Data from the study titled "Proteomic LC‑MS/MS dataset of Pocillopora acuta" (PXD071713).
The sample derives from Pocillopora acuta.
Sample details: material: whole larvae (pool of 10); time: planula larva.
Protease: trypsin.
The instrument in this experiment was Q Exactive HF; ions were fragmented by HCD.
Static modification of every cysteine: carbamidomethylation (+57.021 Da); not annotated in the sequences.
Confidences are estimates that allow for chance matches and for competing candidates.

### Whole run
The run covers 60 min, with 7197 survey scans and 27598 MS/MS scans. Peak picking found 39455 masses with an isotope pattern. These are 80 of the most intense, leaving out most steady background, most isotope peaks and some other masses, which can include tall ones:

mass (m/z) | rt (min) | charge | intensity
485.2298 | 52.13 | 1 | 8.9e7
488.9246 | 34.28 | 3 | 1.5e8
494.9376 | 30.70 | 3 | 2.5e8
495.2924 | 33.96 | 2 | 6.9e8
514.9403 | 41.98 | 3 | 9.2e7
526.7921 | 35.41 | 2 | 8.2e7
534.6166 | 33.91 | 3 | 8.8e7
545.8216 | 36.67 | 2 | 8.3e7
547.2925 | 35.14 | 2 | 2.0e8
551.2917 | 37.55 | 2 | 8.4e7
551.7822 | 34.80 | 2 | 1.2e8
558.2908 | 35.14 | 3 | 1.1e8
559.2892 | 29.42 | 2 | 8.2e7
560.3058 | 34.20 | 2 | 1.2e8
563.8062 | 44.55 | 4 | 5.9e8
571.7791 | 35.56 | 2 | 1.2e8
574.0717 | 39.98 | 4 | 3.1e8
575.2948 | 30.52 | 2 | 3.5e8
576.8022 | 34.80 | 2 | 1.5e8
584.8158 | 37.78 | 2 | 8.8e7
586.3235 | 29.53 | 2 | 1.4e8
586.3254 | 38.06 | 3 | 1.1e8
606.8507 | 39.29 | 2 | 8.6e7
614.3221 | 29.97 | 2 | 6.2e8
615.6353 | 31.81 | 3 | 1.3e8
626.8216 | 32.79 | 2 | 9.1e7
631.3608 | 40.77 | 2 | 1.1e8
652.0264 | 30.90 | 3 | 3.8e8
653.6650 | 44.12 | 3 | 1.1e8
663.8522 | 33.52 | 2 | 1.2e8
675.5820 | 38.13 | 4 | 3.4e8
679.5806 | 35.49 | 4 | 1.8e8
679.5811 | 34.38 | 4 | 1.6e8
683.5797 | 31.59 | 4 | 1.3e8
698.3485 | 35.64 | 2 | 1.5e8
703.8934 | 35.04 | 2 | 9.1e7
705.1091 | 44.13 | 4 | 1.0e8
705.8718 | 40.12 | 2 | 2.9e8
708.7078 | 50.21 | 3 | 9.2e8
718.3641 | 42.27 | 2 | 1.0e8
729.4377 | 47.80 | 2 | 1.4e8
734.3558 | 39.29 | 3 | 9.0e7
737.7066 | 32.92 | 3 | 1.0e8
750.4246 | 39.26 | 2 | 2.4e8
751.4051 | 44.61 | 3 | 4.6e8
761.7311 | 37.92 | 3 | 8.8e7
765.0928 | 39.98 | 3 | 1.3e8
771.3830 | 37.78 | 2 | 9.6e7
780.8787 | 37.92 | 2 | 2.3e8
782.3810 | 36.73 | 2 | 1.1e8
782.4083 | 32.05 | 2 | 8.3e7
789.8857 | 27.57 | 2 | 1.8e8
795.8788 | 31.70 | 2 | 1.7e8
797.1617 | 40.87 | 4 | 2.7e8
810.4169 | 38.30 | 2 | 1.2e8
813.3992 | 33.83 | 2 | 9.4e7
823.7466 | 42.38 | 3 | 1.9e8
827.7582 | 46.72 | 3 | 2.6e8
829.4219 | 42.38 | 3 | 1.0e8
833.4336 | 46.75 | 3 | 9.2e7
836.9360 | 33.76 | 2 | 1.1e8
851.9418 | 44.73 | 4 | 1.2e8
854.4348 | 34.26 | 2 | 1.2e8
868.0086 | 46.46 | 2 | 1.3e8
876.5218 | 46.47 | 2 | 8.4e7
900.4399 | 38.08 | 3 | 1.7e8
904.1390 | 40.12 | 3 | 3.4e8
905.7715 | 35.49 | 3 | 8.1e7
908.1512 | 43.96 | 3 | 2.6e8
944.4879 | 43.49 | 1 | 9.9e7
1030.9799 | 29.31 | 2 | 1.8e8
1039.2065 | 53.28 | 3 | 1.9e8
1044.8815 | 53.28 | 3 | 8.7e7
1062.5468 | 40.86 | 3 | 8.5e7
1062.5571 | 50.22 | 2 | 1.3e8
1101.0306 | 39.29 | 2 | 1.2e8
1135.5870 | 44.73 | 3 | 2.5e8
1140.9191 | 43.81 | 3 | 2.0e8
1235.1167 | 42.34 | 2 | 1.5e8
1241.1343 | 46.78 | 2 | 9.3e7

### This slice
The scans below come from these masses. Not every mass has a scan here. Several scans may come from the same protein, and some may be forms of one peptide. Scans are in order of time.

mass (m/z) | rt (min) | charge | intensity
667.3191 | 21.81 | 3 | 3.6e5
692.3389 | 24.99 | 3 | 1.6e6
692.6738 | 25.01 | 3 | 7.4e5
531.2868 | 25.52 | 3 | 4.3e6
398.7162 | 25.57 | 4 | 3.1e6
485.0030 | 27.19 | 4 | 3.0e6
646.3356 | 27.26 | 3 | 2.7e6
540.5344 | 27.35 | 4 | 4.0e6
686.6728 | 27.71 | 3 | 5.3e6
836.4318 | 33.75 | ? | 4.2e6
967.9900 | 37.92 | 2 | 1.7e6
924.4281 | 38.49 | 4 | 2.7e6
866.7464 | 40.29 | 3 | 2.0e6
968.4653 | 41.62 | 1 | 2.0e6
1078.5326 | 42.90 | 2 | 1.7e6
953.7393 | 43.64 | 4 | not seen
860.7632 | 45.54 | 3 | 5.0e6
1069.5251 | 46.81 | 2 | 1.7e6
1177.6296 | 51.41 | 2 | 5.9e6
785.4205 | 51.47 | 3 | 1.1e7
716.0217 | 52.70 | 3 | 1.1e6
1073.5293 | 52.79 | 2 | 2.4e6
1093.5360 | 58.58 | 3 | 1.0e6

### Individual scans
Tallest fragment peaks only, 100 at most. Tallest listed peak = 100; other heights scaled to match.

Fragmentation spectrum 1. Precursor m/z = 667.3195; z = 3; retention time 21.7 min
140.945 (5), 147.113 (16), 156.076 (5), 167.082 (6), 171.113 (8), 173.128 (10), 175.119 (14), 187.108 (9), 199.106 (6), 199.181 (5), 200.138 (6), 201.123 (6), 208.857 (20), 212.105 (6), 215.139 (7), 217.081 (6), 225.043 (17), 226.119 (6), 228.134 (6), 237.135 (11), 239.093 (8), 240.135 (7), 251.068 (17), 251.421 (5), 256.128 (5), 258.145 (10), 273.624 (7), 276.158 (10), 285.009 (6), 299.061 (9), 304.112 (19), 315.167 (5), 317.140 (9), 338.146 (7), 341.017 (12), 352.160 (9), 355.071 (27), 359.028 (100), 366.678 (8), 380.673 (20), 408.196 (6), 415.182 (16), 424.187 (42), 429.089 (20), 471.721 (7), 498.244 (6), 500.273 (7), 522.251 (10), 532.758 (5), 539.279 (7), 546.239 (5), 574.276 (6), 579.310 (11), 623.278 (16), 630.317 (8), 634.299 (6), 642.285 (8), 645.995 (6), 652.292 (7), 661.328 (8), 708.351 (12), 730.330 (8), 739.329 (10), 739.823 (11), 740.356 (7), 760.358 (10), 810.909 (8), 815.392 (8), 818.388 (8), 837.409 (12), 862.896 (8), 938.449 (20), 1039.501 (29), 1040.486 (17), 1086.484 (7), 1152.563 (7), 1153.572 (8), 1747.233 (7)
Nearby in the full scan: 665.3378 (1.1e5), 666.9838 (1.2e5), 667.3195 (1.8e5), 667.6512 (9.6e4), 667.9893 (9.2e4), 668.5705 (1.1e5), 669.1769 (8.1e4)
Sequence: VDHEAAHSLTTEEGFVEK with an M+1 precursor
Confidence: 99%
Competing matches: -
Source protein: Spectrin beta chain (PMEA_00014507, A0AAU9X0S5, Pocillopora meandrina)
Labelled peaks: 147.113 (y1); 276.158 (y2); 579.310 (y5); 708.351 (y6); 837.409 (y7); 938.449 (y8); 1039.501 (y9); 1152.563 (y10); 352.160 (b3); 623.278 (b6); 380.673 (b7++); 424.187 (b8++); 739.329 (b14++); 258.145 (y2-H2O); 815.392 (y15-H2O++); 415.182 (b8-H2O++); 471.721 (b9-H2O++); 522.251 (b10-H2O++); 730.330 (b14-H2O++); 187.108 (a2); 338.146 (int(HEA)); 1153.572 (y10 iso1)

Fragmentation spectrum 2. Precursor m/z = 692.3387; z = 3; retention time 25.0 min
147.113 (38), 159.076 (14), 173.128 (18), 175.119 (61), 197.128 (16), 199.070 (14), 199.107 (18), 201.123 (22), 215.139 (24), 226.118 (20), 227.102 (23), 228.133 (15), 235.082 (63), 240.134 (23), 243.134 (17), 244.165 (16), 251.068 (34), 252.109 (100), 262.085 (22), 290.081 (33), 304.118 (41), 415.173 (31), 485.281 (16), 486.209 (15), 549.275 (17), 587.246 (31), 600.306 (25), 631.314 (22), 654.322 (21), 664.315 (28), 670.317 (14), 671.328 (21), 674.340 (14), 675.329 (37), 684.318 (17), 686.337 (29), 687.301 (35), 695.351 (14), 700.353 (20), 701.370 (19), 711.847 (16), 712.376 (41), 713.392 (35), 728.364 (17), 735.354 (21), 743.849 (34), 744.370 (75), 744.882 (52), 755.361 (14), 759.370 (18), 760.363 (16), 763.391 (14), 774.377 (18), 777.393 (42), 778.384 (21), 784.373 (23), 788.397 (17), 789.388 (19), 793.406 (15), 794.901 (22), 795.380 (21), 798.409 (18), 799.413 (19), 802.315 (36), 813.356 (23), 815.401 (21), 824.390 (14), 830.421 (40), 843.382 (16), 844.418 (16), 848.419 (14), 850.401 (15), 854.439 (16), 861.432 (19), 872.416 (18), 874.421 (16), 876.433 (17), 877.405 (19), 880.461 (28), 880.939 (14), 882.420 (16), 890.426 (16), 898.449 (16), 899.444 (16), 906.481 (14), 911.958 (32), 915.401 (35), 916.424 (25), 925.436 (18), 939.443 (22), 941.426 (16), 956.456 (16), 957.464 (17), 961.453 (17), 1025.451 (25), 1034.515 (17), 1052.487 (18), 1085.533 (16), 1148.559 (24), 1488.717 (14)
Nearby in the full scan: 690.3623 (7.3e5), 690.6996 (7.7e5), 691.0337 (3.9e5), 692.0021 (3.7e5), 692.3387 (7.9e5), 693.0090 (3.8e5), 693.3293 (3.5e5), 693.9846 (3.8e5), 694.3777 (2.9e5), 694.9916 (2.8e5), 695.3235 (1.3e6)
Sequence: NHYATPEINEKLDM[+15.9949]LNR with an M+1 precursor
Confidence: 99%
Competing matches: -
Source protein: Spectrin beta chain (PMEA_00014507, A0AAU9X0S5, Pocillopora meandrina)
Labelled peaks: 175.119 (y1); 549.275 (y4); 664.315 (y5); 777.393 (y6); 1034.515 (y8); 1148.559 (y9); 744.370 (y12++); 794.901 (y13++); 830.421 (y14++); 911.958 (y15++); 252.109 (b2); 415.173 (b3); 486.209 (b4); 587.246 (b5); 684.318 (b6); 813.356 (b7); 485.281 (y4-CH4SO); 600.306 (y5-CH4SO); 713.392 (y6-CH4SO); 759.370 (y6-H2O); 760.363 (y6-NH3); 712.376 (y12-CH4SO++); 235.082 (b2-NH3); 941.426 (b16-H2O++); 686.337 (prec-NH3+++)

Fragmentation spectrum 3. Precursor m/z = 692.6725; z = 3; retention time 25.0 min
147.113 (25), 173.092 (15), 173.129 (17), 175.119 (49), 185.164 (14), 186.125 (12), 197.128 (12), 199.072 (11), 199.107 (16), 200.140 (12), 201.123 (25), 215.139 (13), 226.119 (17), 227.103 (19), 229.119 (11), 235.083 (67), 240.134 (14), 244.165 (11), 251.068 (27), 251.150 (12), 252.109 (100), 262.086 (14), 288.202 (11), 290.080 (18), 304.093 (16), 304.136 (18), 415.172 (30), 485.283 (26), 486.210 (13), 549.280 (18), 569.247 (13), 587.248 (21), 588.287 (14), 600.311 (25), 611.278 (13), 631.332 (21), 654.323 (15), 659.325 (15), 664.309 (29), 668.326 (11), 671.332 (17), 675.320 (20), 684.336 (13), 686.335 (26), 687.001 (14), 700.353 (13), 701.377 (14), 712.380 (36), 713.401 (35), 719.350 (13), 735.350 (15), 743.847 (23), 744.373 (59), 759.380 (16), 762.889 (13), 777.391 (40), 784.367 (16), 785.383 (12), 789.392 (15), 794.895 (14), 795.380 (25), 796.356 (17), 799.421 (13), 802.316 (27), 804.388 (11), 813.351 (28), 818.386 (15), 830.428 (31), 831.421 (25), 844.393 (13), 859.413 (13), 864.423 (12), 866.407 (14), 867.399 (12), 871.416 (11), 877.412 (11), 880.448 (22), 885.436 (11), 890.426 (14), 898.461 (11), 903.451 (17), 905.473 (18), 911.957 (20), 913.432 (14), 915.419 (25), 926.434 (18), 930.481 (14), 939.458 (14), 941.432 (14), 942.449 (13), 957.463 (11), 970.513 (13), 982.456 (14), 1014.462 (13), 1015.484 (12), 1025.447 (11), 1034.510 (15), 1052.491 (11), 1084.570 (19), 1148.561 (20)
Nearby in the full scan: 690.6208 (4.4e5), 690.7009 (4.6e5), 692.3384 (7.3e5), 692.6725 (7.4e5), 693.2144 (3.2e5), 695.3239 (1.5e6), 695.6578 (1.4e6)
Sequence: NHYATPEINEKLDM[+15.9949]LNR with an M+2 precursor
Confidence: 99%
Competing matches: -
Source protein: Spectrin beta chain (PMEA_00014507, A0AAU9X0S5, Pocillopora meandrina)
Labelled peaks: 175.119 (y1); 549.280 (y4); 664.309 (y5); 777.391 (y6); 905.473 (y7); 1148.561 (y9); 631.332 (y10++); 744.373 (y12++); 794.895 (y13++); 830.428 (y14++); 911.957 (y15++); 252.109 (b2); 415.172 (b3); 486.210 (b4); 587.248 (b5); 813.351 (b7); 926.434 (b8); 485.283 (y4-CH4SO); 600.311 (y5-CH4SO); 759.380 (y6-H2O); 1084.570 (y9-CH4SO); 712.380 (y12-CH4SO++); 903.451 (y15-NH3++); 235.083 (b2-NH3); 569.247 (b5-H2O); 941.432 (b16-H2O++); 686.335 (prec-NH3+++)

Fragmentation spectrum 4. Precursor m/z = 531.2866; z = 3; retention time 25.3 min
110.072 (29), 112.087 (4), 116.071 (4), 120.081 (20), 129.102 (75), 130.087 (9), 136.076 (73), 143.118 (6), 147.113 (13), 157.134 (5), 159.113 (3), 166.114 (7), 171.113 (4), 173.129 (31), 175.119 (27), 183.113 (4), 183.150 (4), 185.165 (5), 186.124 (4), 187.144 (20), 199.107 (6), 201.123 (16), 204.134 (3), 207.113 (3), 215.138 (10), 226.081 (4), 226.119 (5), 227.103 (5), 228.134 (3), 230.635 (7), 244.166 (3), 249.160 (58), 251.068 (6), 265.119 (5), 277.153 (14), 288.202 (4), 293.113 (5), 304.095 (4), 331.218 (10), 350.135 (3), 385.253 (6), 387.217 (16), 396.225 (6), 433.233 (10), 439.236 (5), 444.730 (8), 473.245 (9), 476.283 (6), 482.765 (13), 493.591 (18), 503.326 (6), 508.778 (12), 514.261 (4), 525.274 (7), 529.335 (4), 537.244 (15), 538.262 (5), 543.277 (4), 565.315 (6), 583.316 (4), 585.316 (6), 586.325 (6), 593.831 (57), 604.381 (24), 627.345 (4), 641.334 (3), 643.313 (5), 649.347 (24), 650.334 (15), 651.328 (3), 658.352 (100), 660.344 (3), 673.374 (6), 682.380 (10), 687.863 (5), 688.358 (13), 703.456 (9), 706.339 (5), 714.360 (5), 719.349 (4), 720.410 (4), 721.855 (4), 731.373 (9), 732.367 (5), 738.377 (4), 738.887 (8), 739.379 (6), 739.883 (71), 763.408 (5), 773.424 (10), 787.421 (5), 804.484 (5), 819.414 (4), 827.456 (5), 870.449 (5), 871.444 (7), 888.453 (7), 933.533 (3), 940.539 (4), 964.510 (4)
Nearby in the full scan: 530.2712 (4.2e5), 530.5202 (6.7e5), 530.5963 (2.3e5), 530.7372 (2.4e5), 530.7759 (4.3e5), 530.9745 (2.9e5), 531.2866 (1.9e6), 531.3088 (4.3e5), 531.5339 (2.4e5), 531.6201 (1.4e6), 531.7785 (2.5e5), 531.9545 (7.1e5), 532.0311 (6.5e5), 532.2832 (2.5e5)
Sequence: LYEGLKDLAEERR
Confidence: 99%
Competing matches: -
Source protein: Spectrin beta chain (PMEA_00014507, A0AAU9X0S5, Pocillopora meandrina)
Labelled peaks: 175.119 (y1); 331.218 (y2); 166.114 (y2++); 230.635 (y3++); 660.344 (y5); 773.424 (y6); 387.217 (y6++); 888.453 (y7); 444.730 (y7++); 508.778 (y8++); 565.315 (y9++); 593.831 (y10++); 396.225 (y10+++); 658.352 (y11++); 439.236 (y11+++); 739.883 (y12++); 493.591 (y12+++); 277.153 (b2); 643.313 (y5-NH3); 870.449 (y7-H2O); 585.316 (y10-NH3++); 649.347 (y11-H2O++); 731.373 (y12-NH3++); 249.160 (a2); 143.118 (int(GL-CO)); 171.113 (int(GL)); 265.119 (int(YE-CO)); 293.113 (int(YE)); 350.135 (int(YEG)); 112.087 (imm R-NH3); 136.076 (imm Y)

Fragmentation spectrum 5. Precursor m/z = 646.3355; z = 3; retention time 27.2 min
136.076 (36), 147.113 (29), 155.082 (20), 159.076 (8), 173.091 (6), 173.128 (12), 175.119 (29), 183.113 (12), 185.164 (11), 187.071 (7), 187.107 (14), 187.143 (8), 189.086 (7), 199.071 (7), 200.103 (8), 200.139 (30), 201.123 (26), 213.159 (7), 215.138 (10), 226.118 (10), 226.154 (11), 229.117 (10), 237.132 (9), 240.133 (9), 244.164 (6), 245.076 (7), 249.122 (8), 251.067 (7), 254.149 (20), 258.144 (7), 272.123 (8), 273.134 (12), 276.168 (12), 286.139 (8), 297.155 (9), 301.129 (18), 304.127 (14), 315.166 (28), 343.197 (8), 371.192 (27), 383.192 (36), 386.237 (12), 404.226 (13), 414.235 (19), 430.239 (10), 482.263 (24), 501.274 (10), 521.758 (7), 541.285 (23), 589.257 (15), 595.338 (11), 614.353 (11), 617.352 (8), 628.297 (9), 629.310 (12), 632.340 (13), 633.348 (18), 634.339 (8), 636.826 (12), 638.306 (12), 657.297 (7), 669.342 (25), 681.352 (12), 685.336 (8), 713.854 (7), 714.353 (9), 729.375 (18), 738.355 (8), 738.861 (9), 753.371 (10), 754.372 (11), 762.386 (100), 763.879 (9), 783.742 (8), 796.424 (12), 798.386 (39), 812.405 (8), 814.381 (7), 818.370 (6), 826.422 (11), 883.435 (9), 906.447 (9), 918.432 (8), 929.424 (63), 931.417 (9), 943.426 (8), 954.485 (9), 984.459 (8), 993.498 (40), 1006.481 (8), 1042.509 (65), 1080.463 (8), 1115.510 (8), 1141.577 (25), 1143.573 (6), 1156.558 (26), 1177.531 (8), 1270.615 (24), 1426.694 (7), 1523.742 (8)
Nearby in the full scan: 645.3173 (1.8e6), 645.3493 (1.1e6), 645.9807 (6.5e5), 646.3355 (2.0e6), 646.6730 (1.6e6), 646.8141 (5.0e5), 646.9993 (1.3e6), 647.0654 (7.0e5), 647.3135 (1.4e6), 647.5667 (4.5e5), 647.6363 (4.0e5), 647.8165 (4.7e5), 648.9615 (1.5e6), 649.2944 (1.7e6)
Sequence: AKDVPGVEVLMEQHQTR
Confidence: 99%
Competing matches: -
Source protein: Spectrin beta chain (PMEA_00014507, A0AAU9X0S5, Pocillopora meandrina)
Labelled peaks: 175.119 (y1); 276.168 (y2); 404.226 (y3); 541.285 (y4); 669.342 (y5); 798.386 (y6); 929.424 (y7); 1042.509 (y8); 521.758 (y8++); 1141.577 (y9); 1270.615 (y10); 1426.694 (y12); 713.854 (y12++); 762.386 (y13++); 200.139 (b2); 315.166 (b3); 414.235 (b4); 796.424 (b8); 753.371 (y13-H2O++); 183.113 (b2-NH3); 297.155 (b3-H2O); 386.237 (a4); 254.149 (int(VPG)); 286.139 (int(GVE)); 343.197 (int(KDV)); 383.192 (int(PGVE)); 482.263 (int(PGVEV)); 714.353 (y12++ iso1)

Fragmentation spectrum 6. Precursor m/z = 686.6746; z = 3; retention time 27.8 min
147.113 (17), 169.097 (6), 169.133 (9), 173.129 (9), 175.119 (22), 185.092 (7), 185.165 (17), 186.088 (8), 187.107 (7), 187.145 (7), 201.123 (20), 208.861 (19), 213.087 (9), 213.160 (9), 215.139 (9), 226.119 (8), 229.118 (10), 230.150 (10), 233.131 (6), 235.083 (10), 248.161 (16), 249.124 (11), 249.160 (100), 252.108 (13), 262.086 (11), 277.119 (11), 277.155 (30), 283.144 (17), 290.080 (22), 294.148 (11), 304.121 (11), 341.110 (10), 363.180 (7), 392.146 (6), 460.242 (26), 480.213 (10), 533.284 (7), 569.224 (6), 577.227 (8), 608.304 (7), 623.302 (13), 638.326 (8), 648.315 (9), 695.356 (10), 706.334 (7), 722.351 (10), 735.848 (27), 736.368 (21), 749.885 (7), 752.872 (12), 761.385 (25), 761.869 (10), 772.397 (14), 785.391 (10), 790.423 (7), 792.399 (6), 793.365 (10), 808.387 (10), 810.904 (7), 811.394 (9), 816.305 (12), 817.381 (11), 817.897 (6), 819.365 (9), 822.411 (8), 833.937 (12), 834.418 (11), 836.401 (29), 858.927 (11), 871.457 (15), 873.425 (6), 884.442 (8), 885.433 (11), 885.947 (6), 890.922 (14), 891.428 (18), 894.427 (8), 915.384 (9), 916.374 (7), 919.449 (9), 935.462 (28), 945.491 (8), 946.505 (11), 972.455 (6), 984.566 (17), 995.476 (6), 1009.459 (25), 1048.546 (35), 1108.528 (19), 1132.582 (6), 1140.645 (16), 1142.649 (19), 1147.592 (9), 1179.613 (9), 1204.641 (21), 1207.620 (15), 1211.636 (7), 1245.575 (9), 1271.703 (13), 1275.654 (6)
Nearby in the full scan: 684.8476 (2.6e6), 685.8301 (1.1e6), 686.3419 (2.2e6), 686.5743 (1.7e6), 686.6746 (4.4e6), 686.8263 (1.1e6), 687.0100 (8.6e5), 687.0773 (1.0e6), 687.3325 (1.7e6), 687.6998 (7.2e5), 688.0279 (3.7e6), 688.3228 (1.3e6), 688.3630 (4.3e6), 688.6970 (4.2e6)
Sequence: NHYATPEINEKLDMLNR
Confidence: 90%
Competing matches: -
Source protein: Spectrin beta chain (PMEA_00014507, A0AAU9X0S5, Pocillopora meandrina)
Labelled peaks: 175.119 (y1); 533.284 (y4); 648.315 (y5); 761.385 (y6); 1132.582 (y9); 736.368 (y12++); 822.411 (y14++); 252.108 (b2); 885.433 (b15++); 235.083 (b2-NH3)

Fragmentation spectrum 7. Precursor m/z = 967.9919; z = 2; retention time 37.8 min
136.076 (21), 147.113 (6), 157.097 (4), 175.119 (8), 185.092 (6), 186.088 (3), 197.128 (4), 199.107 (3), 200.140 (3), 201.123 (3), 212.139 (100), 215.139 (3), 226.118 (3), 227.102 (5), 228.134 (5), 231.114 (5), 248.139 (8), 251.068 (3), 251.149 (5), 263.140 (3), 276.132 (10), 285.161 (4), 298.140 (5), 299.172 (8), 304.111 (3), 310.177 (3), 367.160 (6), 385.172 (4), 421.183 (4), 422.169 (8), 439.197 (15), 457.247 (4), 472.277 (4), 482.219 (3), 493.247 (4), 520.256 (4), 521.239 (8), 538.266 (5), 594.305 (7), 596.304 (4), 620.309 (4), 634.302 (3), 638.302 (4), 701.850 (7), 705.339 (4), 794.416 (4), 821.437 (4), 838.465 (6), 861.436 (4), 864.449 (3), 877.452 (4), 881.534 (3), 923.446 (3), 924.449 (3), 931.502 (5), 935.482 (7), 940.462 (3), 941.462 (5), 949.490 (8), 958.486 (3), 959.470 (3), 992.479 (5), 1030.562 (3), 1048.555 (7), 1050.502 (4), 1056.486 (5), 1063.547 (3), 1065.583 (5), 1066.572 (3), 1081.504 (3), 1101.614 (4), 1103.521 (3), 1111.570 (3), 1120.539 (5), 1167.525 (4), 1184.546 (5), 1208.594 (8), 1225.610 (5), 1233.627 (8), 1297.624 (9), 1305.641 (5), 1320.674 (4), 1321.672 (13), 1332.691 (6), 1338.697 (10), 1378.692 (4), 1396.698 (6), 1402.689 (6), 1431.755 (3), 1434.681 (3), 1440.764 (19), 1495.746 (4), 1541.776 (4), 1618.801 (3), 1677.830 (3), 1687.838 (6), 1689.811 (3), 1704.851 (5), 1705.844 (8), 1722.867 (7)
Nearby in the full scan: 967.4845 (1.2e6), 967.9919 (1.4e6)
Sequence: QFYVVLQDM[+15.9949]SLHFYK with an M+1 precursor
Confidence: 90%
Competing matches: -
Source protein: Spectrin beta chain (PMEA_00014507, A0AAU9X0S5, Pocillopora meandrina)
Labelled peaks: 147.113 (y1); 310.177 (y2); 457.247 (y3); 594.305 (y4); 794.416 (y6); 941.462 (y7); 1056.486 (y8); 1184.546 (y9); 1297.624 (y10); 1396.698 (y11); 1495.746 (y12); 276.132 (b2); 439.197 (b3); 538.266 (b4); 877.452 (y7-CH4SO); 923.446 (y7-H2O); 992.479 (y8-CH4SO); 1120.539 (y9-CH4SO); 1167.525 (y9-NH3); 1233.627 (y10-CH4SO); 1332.691 (y11-CH4SO); 1378.692 (y11-H2O); 1431.755 (y12-CH4SO); 421.183 (b3-H2O); 422.169 (b3-NH3); 520.256 (b4-H2O); 521.239 (b4-NH3); 620.309 (b5-NH3); 861.436 (b7-NH3); 248.139 (a2); 935.482 (prec-CH4SO++); 958.486 (prec-H2O++); 136.076 (imm Y); 924.449 (y7-H2O iso1)

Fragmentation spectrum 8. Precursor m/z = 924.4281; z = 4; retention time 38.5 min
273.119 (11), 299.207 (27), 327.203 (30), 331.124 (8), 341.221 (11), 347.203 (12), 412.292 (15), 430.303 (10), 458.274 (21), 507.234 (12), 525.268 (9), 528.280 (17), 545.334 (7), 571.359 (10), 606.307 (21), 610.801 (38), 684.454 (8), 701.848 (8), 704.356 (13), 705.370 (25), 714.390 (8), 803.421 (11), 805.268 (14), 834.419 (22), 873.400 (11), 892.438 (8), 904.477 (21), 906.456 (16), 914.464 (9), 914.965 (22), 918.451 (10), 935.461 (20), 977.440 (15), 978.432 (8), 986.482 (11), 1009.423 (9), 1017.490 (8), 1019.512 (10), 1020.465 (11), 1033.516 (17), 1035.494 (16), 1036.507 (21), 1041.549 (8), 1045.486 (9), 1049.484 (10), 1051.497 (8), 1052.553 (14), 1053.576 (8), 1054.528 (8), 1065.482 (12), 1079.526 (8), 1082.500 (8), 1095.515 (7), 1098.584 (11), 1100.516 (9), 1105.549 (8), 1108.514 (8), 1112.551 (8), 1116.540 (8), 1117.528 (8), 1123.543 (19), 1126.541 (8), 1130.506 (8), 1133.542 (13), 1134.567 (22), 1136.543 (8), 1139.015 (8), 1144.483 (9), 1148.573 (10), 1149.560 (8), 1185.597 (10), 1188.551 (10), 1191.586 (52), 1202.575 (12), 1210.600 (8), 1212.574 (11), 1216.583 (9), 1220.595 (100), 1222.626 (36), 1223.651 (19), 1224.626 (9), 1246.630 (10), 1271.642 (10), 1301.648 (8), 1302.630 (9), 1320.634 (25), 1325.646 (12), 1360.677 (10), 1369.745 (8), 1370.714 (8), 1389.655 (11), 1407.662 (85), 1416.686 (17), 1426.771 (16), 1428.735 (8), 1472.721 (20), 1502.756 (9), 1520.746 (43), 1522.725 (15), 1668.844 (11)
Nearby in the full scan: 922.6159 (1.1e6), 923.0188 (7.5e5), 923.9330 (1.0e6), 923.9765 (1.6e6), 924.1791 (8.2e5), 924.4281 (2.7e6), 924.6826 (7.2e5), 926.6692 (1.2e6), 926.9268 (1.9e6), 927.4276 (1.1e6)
Sequence: ATDDSGEEPEIICSRPSGDLFPVPSTTEVVCTAR with an M+2 precursor
Confidence: 90%
Competing matches: -
Source protein: HYR domain-containing protein (PMEA_00012090, A0AAU9WT78, Pocillopora meandrina)
Labelled peaks: 347.203 (y3); 507.234 (y4); 606.307 (y5); 705.370 (y6); 834.419 (y7); 935.461 (y8); 1036.507 (y9); 1123.543 (y10); 1220.595 (y11); 610.801 (y11++); 1065.482 (b20++); 1139.015 (b21++); 1202.575 (y11-H2O); 1301.648 (y12-H2O); 1302.630 (y12-NH3)

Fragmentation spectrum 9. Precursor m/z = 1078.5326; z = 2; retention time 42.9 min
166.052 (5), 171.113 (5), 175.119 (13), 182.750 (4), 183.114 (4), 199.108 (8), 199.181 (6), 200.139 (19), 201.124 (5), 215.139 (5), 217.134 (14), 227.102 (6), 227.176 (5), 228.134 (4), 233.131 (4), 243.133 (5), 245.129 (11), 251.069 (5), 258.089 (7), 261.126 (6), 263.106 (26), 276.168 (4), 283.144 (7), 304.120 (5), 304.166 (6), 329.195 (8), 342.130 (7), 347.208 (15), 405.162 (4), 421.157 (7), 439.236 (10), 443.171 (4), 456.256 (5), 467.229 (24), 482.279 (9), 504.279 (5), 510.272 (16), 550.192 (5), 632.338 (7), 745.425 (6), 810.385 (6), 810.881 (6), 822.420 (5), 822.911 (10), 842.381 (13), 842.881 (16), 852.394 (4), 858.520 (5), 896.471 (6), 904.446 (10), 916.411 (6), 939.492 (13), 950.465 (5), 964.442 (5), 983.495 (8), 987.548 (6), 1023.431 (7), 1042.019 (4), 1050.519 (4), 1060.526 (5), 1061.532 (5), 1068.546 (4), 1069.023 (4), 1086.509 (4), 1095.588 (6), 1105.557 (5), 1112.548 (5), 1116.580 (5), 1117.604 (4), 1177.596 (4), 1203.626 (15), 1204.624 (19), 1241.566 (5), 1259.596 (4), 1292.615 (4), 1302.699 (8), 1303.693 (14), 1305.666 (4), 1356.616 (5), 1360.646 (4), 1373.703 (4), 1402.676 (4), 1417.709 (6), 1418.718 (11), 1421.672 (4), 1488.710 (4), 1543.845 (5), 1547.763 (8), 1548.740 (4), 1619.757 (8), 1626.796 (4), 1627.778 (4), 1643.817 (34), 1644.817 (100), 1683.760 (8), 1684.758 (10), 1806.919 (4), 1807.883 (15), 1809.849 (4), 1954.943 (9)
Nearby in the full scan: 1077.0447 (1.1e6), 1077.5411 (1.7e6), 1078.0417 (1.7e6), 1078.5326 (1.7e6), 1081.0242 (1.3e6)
Sequence: IIPFPTEDEESGSIM[+15.9949]LGFR with an M+2 precursor
Confidence: 90%
Competing matches: -
Source protein: Presequence protease, mitochondrial (PMEA_00010149, A0AAU9VRW9, Pocillopora meandrina)
Labelled peaks: 175.119 (y1); 896.471 (y8); 983.495 (y9); 1112.548 (y10); 1241.566 (y11); 1356.616 (y12); 1683.760 (y15); 842.381 (y15++); 964.442 (y17++); 227.176 (b2); 822.420 (y7-NH3); 1292.615 (y12-CH4SO); 1619.757 (y15-CH4SO); 810.385 (y15-CH4SO++); 199.181 (a2); 1069.023 (prec-NH3++); 810.881 (y15-CH4SO++ iso1); 842.881 (y15++ iso1); 1684.758 (y15 iso1)

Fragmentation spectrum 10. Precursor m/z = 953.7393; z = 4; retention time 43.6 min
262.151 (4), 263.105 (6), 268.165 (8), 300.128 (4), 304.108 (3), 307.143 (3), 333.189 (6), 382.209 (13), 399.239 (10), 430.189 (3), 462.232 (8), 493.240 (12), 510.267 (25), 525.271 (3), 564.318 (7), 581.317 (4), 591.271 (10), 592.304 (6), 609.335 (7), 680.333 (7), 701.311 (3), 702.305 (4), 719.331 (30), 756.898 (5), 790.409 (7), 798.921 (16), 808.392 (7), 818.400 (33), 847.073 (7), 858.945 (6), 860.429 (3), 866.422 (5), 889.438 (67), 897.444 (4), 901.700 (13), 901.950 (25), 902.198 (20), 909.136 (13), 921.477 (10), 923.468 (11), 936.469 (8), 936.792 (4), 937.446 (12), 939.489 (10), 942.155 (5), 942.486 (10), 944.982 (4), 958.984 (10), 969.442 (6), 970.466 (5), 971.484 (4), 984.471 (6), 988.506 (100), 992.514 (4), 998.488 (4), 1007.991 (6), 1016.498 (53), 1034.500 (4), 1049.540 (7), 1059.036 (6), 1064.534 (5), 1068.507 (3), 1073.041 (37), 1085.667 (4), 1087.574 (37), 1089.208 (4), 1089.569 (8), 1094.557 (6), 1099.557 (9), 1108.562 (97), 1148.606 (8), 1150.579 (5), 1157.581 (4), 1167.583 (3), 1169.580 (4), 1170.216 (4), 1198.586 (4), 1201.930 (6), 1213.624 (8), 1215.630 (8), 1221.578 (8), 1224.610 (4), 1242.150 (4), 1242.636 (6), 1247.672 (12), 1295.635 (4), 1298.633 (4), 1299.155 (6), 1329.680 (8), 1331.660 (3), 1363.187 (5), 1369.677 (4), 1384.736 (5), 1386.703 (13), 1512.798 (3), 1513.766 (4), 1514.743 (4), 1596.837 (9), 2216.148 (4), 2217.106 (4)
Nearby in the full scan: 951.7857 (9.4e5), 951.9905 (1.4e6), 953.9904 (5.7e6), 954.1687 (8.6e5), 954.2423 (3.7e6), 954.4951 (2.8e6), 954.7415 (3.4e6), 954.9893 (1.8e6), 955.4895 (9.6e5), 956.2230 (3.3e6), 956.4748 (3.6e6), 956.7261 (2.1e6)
Sequence: DLNSLHQLQVVHQGFEADLAPLGNQVVAVQEEASR
Confidence: 99%
Competing matches: -
Source protein: Spectrin beta chain (PMEA_00014507, A0AAU9X0S5, Pocillopora meandrina)
Labelled peaks: 262.151 (y2); 333.189 (y3); 462.232 (y4); 591.271 (y5); 719.331 (y6); 818.400 (y7); 889.438 (y8); 988.506 (y9); 1087.574 (y10); 1215.630 (y11); 1329.680 (y12); 1386.703 (y13); 1596.837 (y15); 798.921 (y15++); 1150.579 (y22++); 430.189 (b4); 680.333 (b6); 808.392 (b7); 921.477 (b8); 1049.540 (b9); 525.271 (b9++); 1148.606 (b10); 1247.672 (b11); 1384.736 (b12); 1512.798 (b13); 756.898 (b13++); 858.945 (b15++); 923.468 (b16++); 958.984 (b17++); 1016.498 (b18++); 1073.041 (b19++); 1108.562 (b20++); 1213.624 (b22++); 1242.150 (b23++); 1299.155 (b24++); 1363.187 (b25++); 909.136 (b25+++); 942.155 (b26+++); 702.305 (y6-NH3); 971.484 (y9-NH3); 1369.677 (y13-NH3); 790.409 (y15-NH3++); 939.489 (y18-H2O++); 1007.991 (b18-NH3++); 1064.534 (b19-NH3++); 1099.557 (b20-H2O++); 268.165 (int(PLG)); 300.128 (int(GNQ)); 382.209 (int(PLGN)); 510.267 (int(PLGNQ)); 609.335 (int(PLGNQV)); 942.486 (b26+++ iso1)

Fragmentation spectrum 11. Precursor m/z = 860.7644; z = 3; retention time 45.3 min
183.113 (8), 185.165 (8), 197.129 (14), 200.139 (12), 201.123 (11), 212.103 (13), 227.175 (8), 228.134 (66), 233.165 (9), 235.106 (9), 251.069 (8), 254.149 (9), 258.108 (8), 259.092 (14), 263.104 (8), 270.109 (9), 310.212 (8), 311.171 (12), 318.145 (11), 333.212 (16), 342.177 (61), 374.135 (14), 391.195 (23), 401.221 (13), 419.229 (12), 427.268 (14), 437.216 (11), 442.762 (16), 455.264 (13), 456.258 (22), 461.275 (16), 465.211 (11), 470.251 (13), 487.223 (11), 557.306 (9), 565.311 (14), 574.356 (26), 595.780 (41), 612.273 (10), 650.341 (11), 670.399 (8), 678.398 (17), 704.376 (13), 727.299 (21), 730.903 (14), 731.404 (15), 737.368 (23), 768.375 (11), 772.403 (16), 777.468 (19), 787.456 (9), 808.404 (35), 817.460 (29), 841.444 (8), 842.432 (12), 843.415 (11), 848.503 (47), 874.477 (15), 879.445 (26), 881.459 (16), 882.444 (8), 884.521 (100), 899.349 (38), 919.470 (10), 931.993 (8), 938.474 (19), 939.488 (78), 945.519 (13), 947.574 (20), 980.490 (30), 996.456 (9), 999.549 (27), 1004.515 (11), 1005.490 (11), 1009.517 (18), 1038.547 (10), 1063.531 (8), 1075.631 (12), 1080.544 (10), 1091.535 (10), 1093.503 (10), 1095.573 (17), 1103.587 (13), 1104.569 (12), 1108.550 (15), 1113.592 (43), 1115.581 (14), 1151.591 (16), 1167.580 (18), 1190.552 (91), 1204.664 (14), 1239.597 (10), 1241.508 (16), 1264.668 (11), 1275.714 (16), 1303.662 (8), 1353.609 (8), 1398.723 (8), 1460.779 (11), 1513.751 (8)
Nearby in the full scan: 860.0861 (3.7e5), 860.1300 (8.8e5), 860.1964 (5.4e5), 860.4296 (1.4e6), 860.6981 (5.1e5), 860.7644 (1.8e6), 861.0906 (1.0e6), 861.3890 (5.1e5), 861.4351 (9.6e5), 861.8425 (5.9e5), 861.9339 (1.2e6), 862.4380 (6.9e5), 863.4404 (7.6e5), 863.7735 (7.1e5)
Sequence: LNNLPGYFFDGDINDPNVLQSVK with an M+1 precursor
Confidence: 99%
Competing matches: -
Source protein: HYR domain-containing protein (PMEA_00012090, A0AAU9WT78, Pocillopora meandrina)
Labelled peaks: 333.212 (y3); 461.275 (y4); 574.356 (y5); 884.521 (y8); 442.762 (y8++); 999.549 (y9); 1113.592 (y10); 557.306 (y10++); 1398.723 (y13); 1513.751 (y14); 228.134 (b2); 342.177 (b3); 455.264 (b4); 772.403 (b7); 919.470 (b8); 1353.609 (b12); 1095.573 (y10-H2O); 1005.490 (y18-H2O++); 1167.580 (y21-H2O++); 200.139 (a2); 427.268 (a4); 311.171 (int(PNV)); 318.145 (int(PGY)); 465.211 (int(PGYF))

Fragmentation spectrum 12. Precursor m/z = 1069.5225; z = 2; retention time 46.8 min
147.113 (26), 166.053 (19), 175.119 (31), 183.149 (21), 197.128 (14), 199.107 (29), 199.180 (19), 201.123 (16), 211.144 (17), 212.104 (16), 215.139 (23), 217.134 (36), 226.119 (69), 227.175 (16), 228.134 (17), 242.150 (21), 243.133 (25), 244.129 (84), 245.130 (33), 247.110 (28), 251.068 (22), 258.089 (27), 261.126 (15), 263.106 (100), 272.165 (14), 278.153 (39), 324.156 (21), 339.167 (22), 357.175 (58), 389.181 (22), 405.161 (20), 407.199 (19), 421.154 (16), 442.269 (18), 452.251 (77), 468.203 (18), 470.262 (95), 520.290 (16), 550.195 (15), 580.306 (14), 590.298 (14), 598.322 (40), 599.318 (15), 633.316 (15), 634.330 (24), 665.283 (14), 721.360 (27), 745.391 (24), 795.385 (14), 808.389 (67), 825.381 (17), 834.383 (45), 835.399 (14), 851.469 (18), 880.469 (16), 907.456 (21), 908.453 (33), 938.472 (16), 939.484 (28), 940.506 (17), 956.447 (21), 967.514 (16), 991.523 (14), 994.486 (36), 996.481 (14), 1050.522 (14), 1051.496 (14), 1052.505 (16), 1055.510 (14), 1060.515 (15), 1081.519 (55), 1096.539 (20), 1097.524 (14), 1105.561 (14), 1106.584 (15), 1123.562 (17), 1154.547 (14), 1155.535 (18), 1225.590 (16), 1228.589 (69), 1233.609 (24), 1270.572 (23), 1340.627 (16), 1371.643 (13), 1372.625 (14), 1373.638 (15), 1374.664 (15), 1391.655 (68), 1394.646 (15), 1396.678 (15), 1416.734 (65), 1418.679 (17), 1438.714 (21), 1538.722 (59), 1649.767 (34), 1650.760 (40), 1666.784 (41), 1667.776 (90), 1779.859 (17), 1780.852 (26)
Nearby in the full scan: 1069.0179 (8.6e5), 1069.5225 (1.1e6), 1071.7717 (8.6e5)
Sequence: IIPFPTEDEESGSIMLGFR
Confidence: 90%
Competing matches: -
Source protein: Presequence protease, mitochondrial (PMEA_00010149, A0AAU9VRW9, Pocillopora meandrina)
Labelled peaks: 175.119 (y1); 880.469 (y8); 967.514 (y9); 1096.539 (y10); 1225.590 (y11); 1340.627 (y12); 1667.776 (y15); 834.383 (y15++); 956.447 (y17++); 227.175 (b2); 1649.767 (y15-H2O); 1650.760 (y15-NH3); 825.381 (y15-H2O++); 199.180 (a2); 1060.515 (prec-H2O++)

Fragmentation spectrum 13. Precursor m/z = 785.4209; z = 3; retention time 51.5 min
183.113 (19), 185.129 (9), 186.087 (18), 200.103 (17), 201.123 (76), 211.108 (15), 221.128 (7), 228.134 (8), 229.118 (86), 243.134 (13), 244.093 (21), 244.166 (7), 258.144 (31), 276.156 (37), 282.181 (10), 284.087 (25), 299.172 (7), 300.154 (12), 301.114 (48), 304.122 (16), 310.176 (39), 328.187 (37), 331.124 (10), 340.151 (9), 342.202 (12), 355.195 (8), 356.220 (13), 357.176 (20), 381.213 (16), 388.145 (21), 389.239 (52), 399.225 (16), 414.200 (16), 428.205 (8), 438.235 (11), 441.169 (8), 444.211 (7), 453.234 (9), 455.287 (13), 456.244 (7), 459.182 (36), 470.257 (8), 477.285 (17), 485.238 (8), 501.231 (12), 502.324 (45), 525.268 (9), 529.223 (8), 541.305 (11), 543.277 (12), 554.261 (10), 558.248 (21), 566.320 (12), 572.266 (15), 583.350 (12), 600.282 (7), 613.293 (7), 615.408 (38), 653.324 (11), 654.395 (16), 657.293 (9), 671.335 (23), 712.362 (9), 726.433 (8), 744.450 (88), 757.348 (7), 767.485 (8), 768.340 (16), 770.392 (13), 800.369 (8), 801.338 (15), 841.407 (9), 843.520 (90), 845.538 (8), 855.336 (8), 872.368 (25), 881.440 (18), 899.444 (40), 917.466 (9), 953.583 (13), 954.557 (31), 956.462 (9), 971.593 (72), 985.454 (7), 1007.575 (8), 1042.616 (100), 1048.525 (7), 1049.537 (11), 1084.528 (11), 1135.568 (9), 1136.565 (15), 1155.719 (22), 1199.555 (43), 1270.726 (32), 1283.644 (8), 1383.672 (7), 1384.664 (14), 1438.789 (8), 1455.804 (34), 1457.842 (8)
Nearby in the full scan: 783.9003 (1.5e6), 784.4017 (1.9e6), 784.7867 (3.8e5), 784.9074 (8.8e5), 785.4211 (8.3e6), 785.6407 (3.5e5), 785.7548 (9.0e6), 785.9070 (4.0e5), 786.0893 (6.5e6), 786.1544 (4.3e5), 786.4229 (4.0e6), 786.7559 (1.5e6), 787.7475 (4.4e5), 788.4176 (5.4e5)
Sequence: EVVAGSQDIGQDLAQVELLIEK
Confidence: 99%
Competing matches: -
Source protein: Spectrin beta chain (PMEA_00014507, A0AAU9X0S5, Pocillopora meandrina)
Labelled peaks: 276.156 (y2); 389.239 (y3); 502.324 (y4); 615.408 (y5); 744.450 (y6); 843.520 (y7); 1042.616 (y9); 1270.726 (y11); 1455.804 (y13); 229.118 (b2); 328.187 (b3); 399.225 (b4); 456.244 (b5); 543.277 (b6); 671.335 (b7); 899.444 (b9); 956.462 (b10); 1084.528 (b11); 1199.555 (b12); 1383.672 (b14); 258.144 (y2-H2O); 726.433 (y6-H2O); 954.557 (y8-NH3); 477.285 (y8-H2O++); 1438.789 (y13-NH3); 211.108 (b2-H2O); 310.176 (b3-H2O); 381.213 (b4-H2O); 438.235 (b5-H2O); 525.268 (b6-H2O); 653.324 (b7-H2O); 881.440 (b9-H2O); 201.123 (a2); 185.129 (int(LA)); 186.087 (int(GQ)); 200.103 (int(AQ)); 228.134 (int(QV)); 243.134 (int(EL)); 244.093 (int(QD)); 299.172 (int(IGQ)); 300.154 (int(DLA)); 301.114 (int(GQD)); 331.124 (int(SQD)); 342.202 (int(VEL)); 356.220 (int(ELL)); 357.176 (int(QDI)); 388.145 (int(GSQD)); 414.200 (int(QDIG)); 444.211 (int(SQDI)); 455.287 (int(VELL))

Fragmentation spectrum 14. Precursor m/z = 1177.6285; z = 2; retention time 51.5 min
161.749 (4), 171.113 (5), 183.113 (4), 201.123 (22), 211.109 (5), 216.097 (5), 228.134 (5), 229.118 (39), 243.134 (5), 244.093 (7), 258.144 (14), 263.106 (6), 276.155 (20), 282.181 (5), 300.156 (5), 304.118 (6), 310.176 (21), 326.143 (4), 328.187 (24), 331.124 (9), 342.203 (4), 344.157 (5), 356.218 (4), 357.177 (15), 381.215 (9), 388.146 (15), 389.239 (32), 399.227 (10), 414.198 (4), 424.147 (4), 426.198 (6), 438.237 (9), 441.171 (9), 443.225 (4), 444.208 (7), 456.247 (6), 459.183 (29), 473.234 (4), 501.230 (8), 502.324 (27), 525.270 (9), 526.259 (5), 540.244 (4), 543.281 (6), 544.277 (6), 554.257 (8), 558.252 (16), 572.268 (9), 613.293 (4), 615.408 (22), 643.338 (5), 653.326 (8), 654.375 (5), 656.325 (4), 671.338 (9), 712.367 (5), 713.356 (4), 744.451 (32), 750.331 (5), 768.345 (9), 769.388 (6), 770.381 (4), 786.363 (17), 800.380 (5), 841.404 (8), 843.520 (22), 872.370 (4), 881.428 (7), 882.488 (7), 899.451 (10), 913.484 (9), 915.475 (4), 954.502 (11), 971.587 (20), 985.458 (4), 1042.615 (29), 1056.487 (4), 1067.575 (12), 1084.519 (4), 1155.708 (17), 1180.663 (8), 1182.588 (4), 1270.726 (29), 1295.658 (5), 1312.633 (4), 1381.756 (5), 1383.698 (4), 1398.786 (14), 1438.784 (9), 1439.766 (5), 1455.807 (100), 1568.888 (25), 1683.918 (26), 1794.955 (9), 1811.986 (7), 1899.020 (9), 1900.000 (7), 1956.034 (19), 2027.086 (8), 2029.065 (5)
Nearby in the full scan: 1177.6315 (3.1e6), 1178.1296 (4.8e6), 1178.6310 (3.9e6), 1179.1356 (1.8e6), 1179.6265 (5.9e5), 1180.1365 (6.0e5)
The same neutral mass as scan 13, at another charge and at about the same time. Shared peaks include that scan's y3, y4, y5, y6, y7, y9, y11 and y13.
Sequence: EVVAGSQDIGQDLAQVELLIEK
Confidence: 99%
Competing matches: -
Source protein: Spectrin beta chain (PMEA_00014507, A0AAU9X0S5, Pocillopora meandrina)
Labelled peaks: 276.155 (y2); 389.239 (y3); 502.324 (y4); 615.408 (y5); 744.451 (y6); 843.520 (y7); 971.587 (y8); 1042.615 (y9); 1155.708 (y10); 1270.726 (y11); 1398.786 (y12); 1455.807 (y13); 1568.888 (y14); 1683.918 (y15); 1811.986 (y16); 1899.020 (y17); 1956.034 (y18); 2027.086 (y19); 229.118 (b2); 328.187 (b3); 399.227 (b4); 456.247 (b5); 543.281 (b6); 671.338 (b7); 786.363 (b8); 899.451 (b9); 1084.519 (b11); 1312.633 (b13); 258.144 (y2-H2O); 1381.756 (y12-NH3); 1438.784 (y13-NH3); 1794.955 (y16-NH3); 211.109 (b2-H2O); 310.176 (b3-H2O); 381.215 (b4-H2O); 438.237 (b5-H2O); 525.270 (b6-H2O); 653.326 (b7-H2O); 768.345 (b8-H2O); 881.428 (b9-H2O); 201.123 (a2); 643.338 (a7); 171.113 (int(VA)); 216.097 (int(SQ)); 228.134 (int(QV)); 243.134 (int(EL)); 244.093 (int(QD)); 300.156 (int(DLA)); 331.124 (int(SQD)); 342.203 (int(VEL)); 344.157 (int(AGSQ)); 356.218 (int(ELL)); 357.177 (int(QDI)); 388.146 (int(GSQD)); 414.198 (int(QDIG)); 444.208 (int(SQDI))

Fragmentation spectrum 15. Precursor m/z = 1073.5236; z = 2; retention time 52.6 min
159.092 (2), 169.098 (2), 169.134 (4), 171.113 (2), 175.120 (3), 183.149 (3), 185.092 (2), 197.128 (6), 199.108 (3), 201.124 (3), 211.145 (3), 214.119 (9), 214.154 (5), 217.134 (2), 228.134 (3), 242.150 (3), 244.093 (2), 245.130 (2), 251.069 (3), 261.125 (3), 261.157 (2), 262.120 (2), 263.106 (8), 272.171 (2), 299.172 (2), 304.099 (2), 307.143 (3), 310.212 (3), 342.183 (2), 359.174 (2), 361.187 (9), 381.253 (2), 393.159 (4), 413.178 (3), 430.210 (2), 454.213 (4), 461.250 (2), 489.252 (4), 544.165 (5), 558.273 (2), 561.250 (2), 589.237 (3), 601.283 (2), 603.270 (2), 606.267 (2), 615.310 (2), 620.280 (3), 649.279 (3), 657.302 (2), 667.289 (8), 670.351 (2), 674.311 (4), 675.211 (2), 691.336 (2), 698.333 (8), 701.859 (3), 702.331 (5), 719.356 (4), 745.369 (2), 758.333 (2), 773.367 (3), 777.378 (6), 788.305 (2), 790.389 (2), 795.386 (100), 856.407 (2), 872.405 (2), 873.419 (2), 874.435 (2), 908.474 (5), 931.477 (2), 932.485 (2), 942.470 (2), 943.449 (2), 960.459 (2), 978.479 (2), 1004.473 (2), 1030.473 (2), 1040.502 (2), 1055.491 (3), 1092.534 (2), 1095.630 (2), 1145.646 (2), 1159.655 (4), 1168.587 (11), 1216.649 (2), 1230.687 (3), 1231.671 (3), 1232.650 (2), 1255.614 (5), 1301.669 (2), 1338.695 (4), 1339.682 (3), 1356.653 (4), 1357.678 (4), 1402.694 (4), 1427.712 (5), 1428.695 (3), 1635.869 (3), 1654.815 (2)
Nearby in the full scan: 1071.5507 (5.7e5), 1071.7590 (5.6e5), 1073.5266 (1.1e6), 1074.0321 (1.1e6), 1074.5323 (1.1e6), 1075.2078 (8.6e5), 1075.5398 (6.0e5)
Sequence: VNFMNLATAP[+15.9949]YIPPFFCK
Confidence: 99%
Competing matches: -
Source protein: HYR domain-containing protein (PMEA_00012090, A0AAU9WT78, Pocillopora meandrina)
Labelled peaks: 307.143 (y2); 454.213 (y3); 601.283 (y4); 698.333 (y5); 795.386 (y6); 908.474 (y7); 1255.614 (y10); 1356.653 (y11); 1427.712 (y12); 1654.815 (y14); 214.119 (b2); 361.187 (b3); 606.267 (b5); 719.356 (b6); 790.389 (b7); 589.237 (b5-NH3); 702.331 (b6-NH3); 773.367 (b7-NH3); 873.419 (b8-H2O); 183.149 (int(IP-CO)); 185.092 (int(AP[+15.9949])); 211.145 (int(IP)); 217.134 (int(PF-CO)); 228.134 (int(NL)); 245.130 (int(PF)); 262.120 (int(NF)); 299.172 (int(NLA)); 342.183 (int(PPF)); 359.174 (int(MNL)); 393.159 (int(NFM)); 430.210 (int(MNLA)); 489.252 (int(PPFF)); 649.279 (int(PPFFC))

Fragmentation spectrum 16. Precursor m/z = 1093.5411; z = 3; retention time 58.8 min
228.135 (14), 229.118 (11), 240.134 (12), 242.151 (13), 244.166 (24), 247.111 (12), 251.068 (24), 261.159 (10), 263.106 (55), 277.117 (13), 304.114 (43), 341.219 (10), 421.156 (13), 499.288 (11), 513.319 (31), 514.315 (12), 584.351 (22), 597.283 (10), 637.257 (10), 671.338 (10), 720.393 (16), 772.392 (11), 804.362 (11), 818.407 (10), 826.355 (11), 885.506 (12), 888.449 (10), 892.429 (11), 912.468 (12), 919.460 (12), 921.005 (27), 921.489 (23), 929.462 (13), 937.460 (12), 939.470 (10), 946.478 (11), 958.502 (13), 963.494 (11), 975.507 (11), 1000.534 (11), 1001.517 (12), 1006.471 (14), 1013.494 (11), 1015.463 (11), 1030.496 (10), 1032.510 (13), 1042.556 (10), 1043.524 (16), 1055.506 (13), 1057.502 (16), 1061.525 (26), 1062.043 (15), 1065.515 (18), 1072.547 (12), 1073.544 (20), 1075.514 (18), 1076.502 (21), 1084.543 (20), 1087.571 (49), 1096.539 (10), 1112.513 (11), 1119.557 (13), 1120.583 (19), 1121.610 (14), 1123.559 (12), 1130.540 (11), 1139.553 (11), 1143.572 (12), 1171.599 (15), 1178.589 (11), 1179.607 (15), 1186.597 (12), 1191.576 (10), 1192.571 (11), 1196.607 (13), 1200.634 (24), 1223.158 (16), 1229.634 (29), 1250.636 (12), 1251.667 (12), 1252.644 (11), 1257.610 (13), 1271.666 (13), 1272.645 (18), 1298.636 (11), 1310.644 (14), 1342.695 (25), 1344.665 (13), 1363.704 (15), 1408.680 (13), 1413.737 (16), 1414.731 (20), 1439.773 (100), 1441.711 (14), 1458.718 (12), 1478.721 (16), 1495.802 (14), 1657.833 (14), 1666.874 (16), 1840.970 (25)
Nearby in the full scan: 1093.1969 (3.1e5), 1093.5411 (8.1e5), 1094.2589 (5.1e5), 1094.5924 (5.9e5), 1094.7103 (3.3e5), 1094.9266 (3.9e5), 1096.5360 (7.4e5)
Sequence: GPSCEDHYGQAALSVILDYLSDTSIAPLQR with an M+2 precursor
Confidence: 90%
Competing matches: -
Source protein: Presequence protease, mitochondrial (PMEA_00010149, A0AAU9VRW9, Pocillopora meandrina)
Labelled peaks: 513.319 (y4); 584.351 (y5); 885.506 (y8); 1000.534 (y9); 1087.571 (y10); 1200.634 (y11); 1363.704 (y12); 1478.721 (y13); 637.257 (b12++)

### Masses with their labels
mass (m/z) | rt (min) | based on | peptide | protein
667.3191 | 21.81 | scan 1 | VDHEAAHSLTTEEGFVEK with an M+1 precursor | Spectrin beta chain (A0AAU9X0S5)
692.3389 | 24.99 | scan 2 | NHYATPEINEKLDM[+15.9949]LNR with an M+1 precursor | Spectrin beta chain (A0AAU9X0S5)
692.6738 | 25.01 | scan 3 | NHYATPEINEKLDM[+15.9949]LNR with an M+2 precursor | Spectrin beta chain (A0AAU9X0S5)
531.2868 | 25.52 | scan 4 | LYEGLKDLAEERR | Spectrin beta chain (A0AAU9X0S5)
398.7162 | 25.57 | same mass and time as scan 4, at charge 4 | LYEGLKDLAEERR | Spectrin beta chain (A0AAU9X0S5)
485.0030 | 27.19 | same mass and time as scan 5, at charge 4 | AKDVPGVEVLMEQHQTR | Spectrin beta chain (A0AAU9X0S5)
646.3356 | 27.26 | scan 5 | AKDVPGVEVLMEQHQTR | Spectrin beta chain (A0AAU9X0S5)
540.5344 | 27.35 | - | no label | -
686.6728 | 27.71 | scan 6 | NHYATPEINEKLDMLNR | Spectrin beta chain (A0AAU9X0S5)
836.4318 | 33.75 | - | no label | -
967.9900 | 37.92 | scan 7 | QFYVVLQDM[+15.9949]SLHFYK with an M+1 precursor | Spectrin beta chain (A0AAU9X0S5)
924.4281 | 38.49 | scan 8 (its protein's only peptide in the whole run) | ATDDSGEEPEIICSRPSGDLFPVPSTTEVVCTAR with an M+2 precursor | HYR domain-containing protein (A0AAU9WT78) (rests on one peptide)
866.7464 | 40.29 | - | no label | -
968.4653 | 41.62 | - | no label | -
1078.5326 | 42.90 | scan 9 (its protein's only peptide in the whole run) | IIPFPTEDEESGSIM[+15.9949]LGFR with an M+2 precursor | Presequence protease, mitochondrial (A0AAU9VRW9) (rests on one peptide)
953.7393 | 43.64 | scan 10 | DLNSLHQLQVVHQGFEADLAPLGNQVVAVQEEASR | Spectrin beta chain (A0AAU9X0S5)
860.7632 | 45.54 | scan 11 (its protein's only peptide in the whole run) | LNNLPGYFFDGDINDPNVLQSVK with an M+1 precursor | HYR domain-containing protein (A0AAU9WT78) (rests on one peptide)
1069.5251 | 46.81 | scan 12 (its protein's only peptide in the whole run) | IIPFPTEDEESGSIMLGFR | Presequence protease, mitochondrial (A0AAU9VRW9) (rests on one peptide)
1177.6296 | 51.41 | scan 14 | EVVAGSQDIGQDLAQVELLIEK | Spectrin beta chain (A0AAU9X0S5)
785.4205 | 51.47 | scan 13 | EVVAGSQDIGQDLAQVELLIEK | Spectrin beta chain (A0AAU9X0S5)
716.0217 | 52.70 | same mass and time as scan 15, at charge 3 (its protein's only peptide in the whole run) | VNFMNLATAP[+15.9949]YIPPFFCK | HYR domain-containing protein (A0AAU9WT78) (rests on one peptide)
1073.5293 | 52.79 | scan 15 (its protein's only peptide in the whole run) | VNFMNLATAP[+15.9949]YIPPFFCK | HYR domain-containing protein (A0AAU9WT78) (rests on one peptide)
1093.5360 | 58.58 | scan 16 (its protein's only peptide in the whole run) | GPSCEDHYGQAALSVILDYLSDTSIAPLQR with an M+2 precursor | Presequence protease, mitochondrial (A0AAU9VRW9) (rests on one peptide)

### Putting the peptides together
- Scans 1, 2, 3, 4, 5, 6, 7, 10, 13 and 14: 7 peptides of Spectrin beta chain (PMEA_00014507, A0AAU9X0S5, Pocillopora meandrina). These scans cover residues 1748-1760, 1787-1808, 1904-1938, 2009-2025, 2050-2066, 2272-2286 and 2293-2310 of its 2393 residues.
- Scans 8, 11 and 15: 3 peptides of HYR domain-containing protein (PMEA_00012090, A0AAU9WT78, Pocillopora meandrina). These scans cover residues 53-86, 180-202 and 419-436 of its 452 residues.
- Scans 9, 12 and 16: 2 peptides of Presequence protease, mitochondrial (PMEA_00010149, A0AAU9VRW9, Pocillopora meandrina). These scans cover residues 263-311 of its 1014 residues.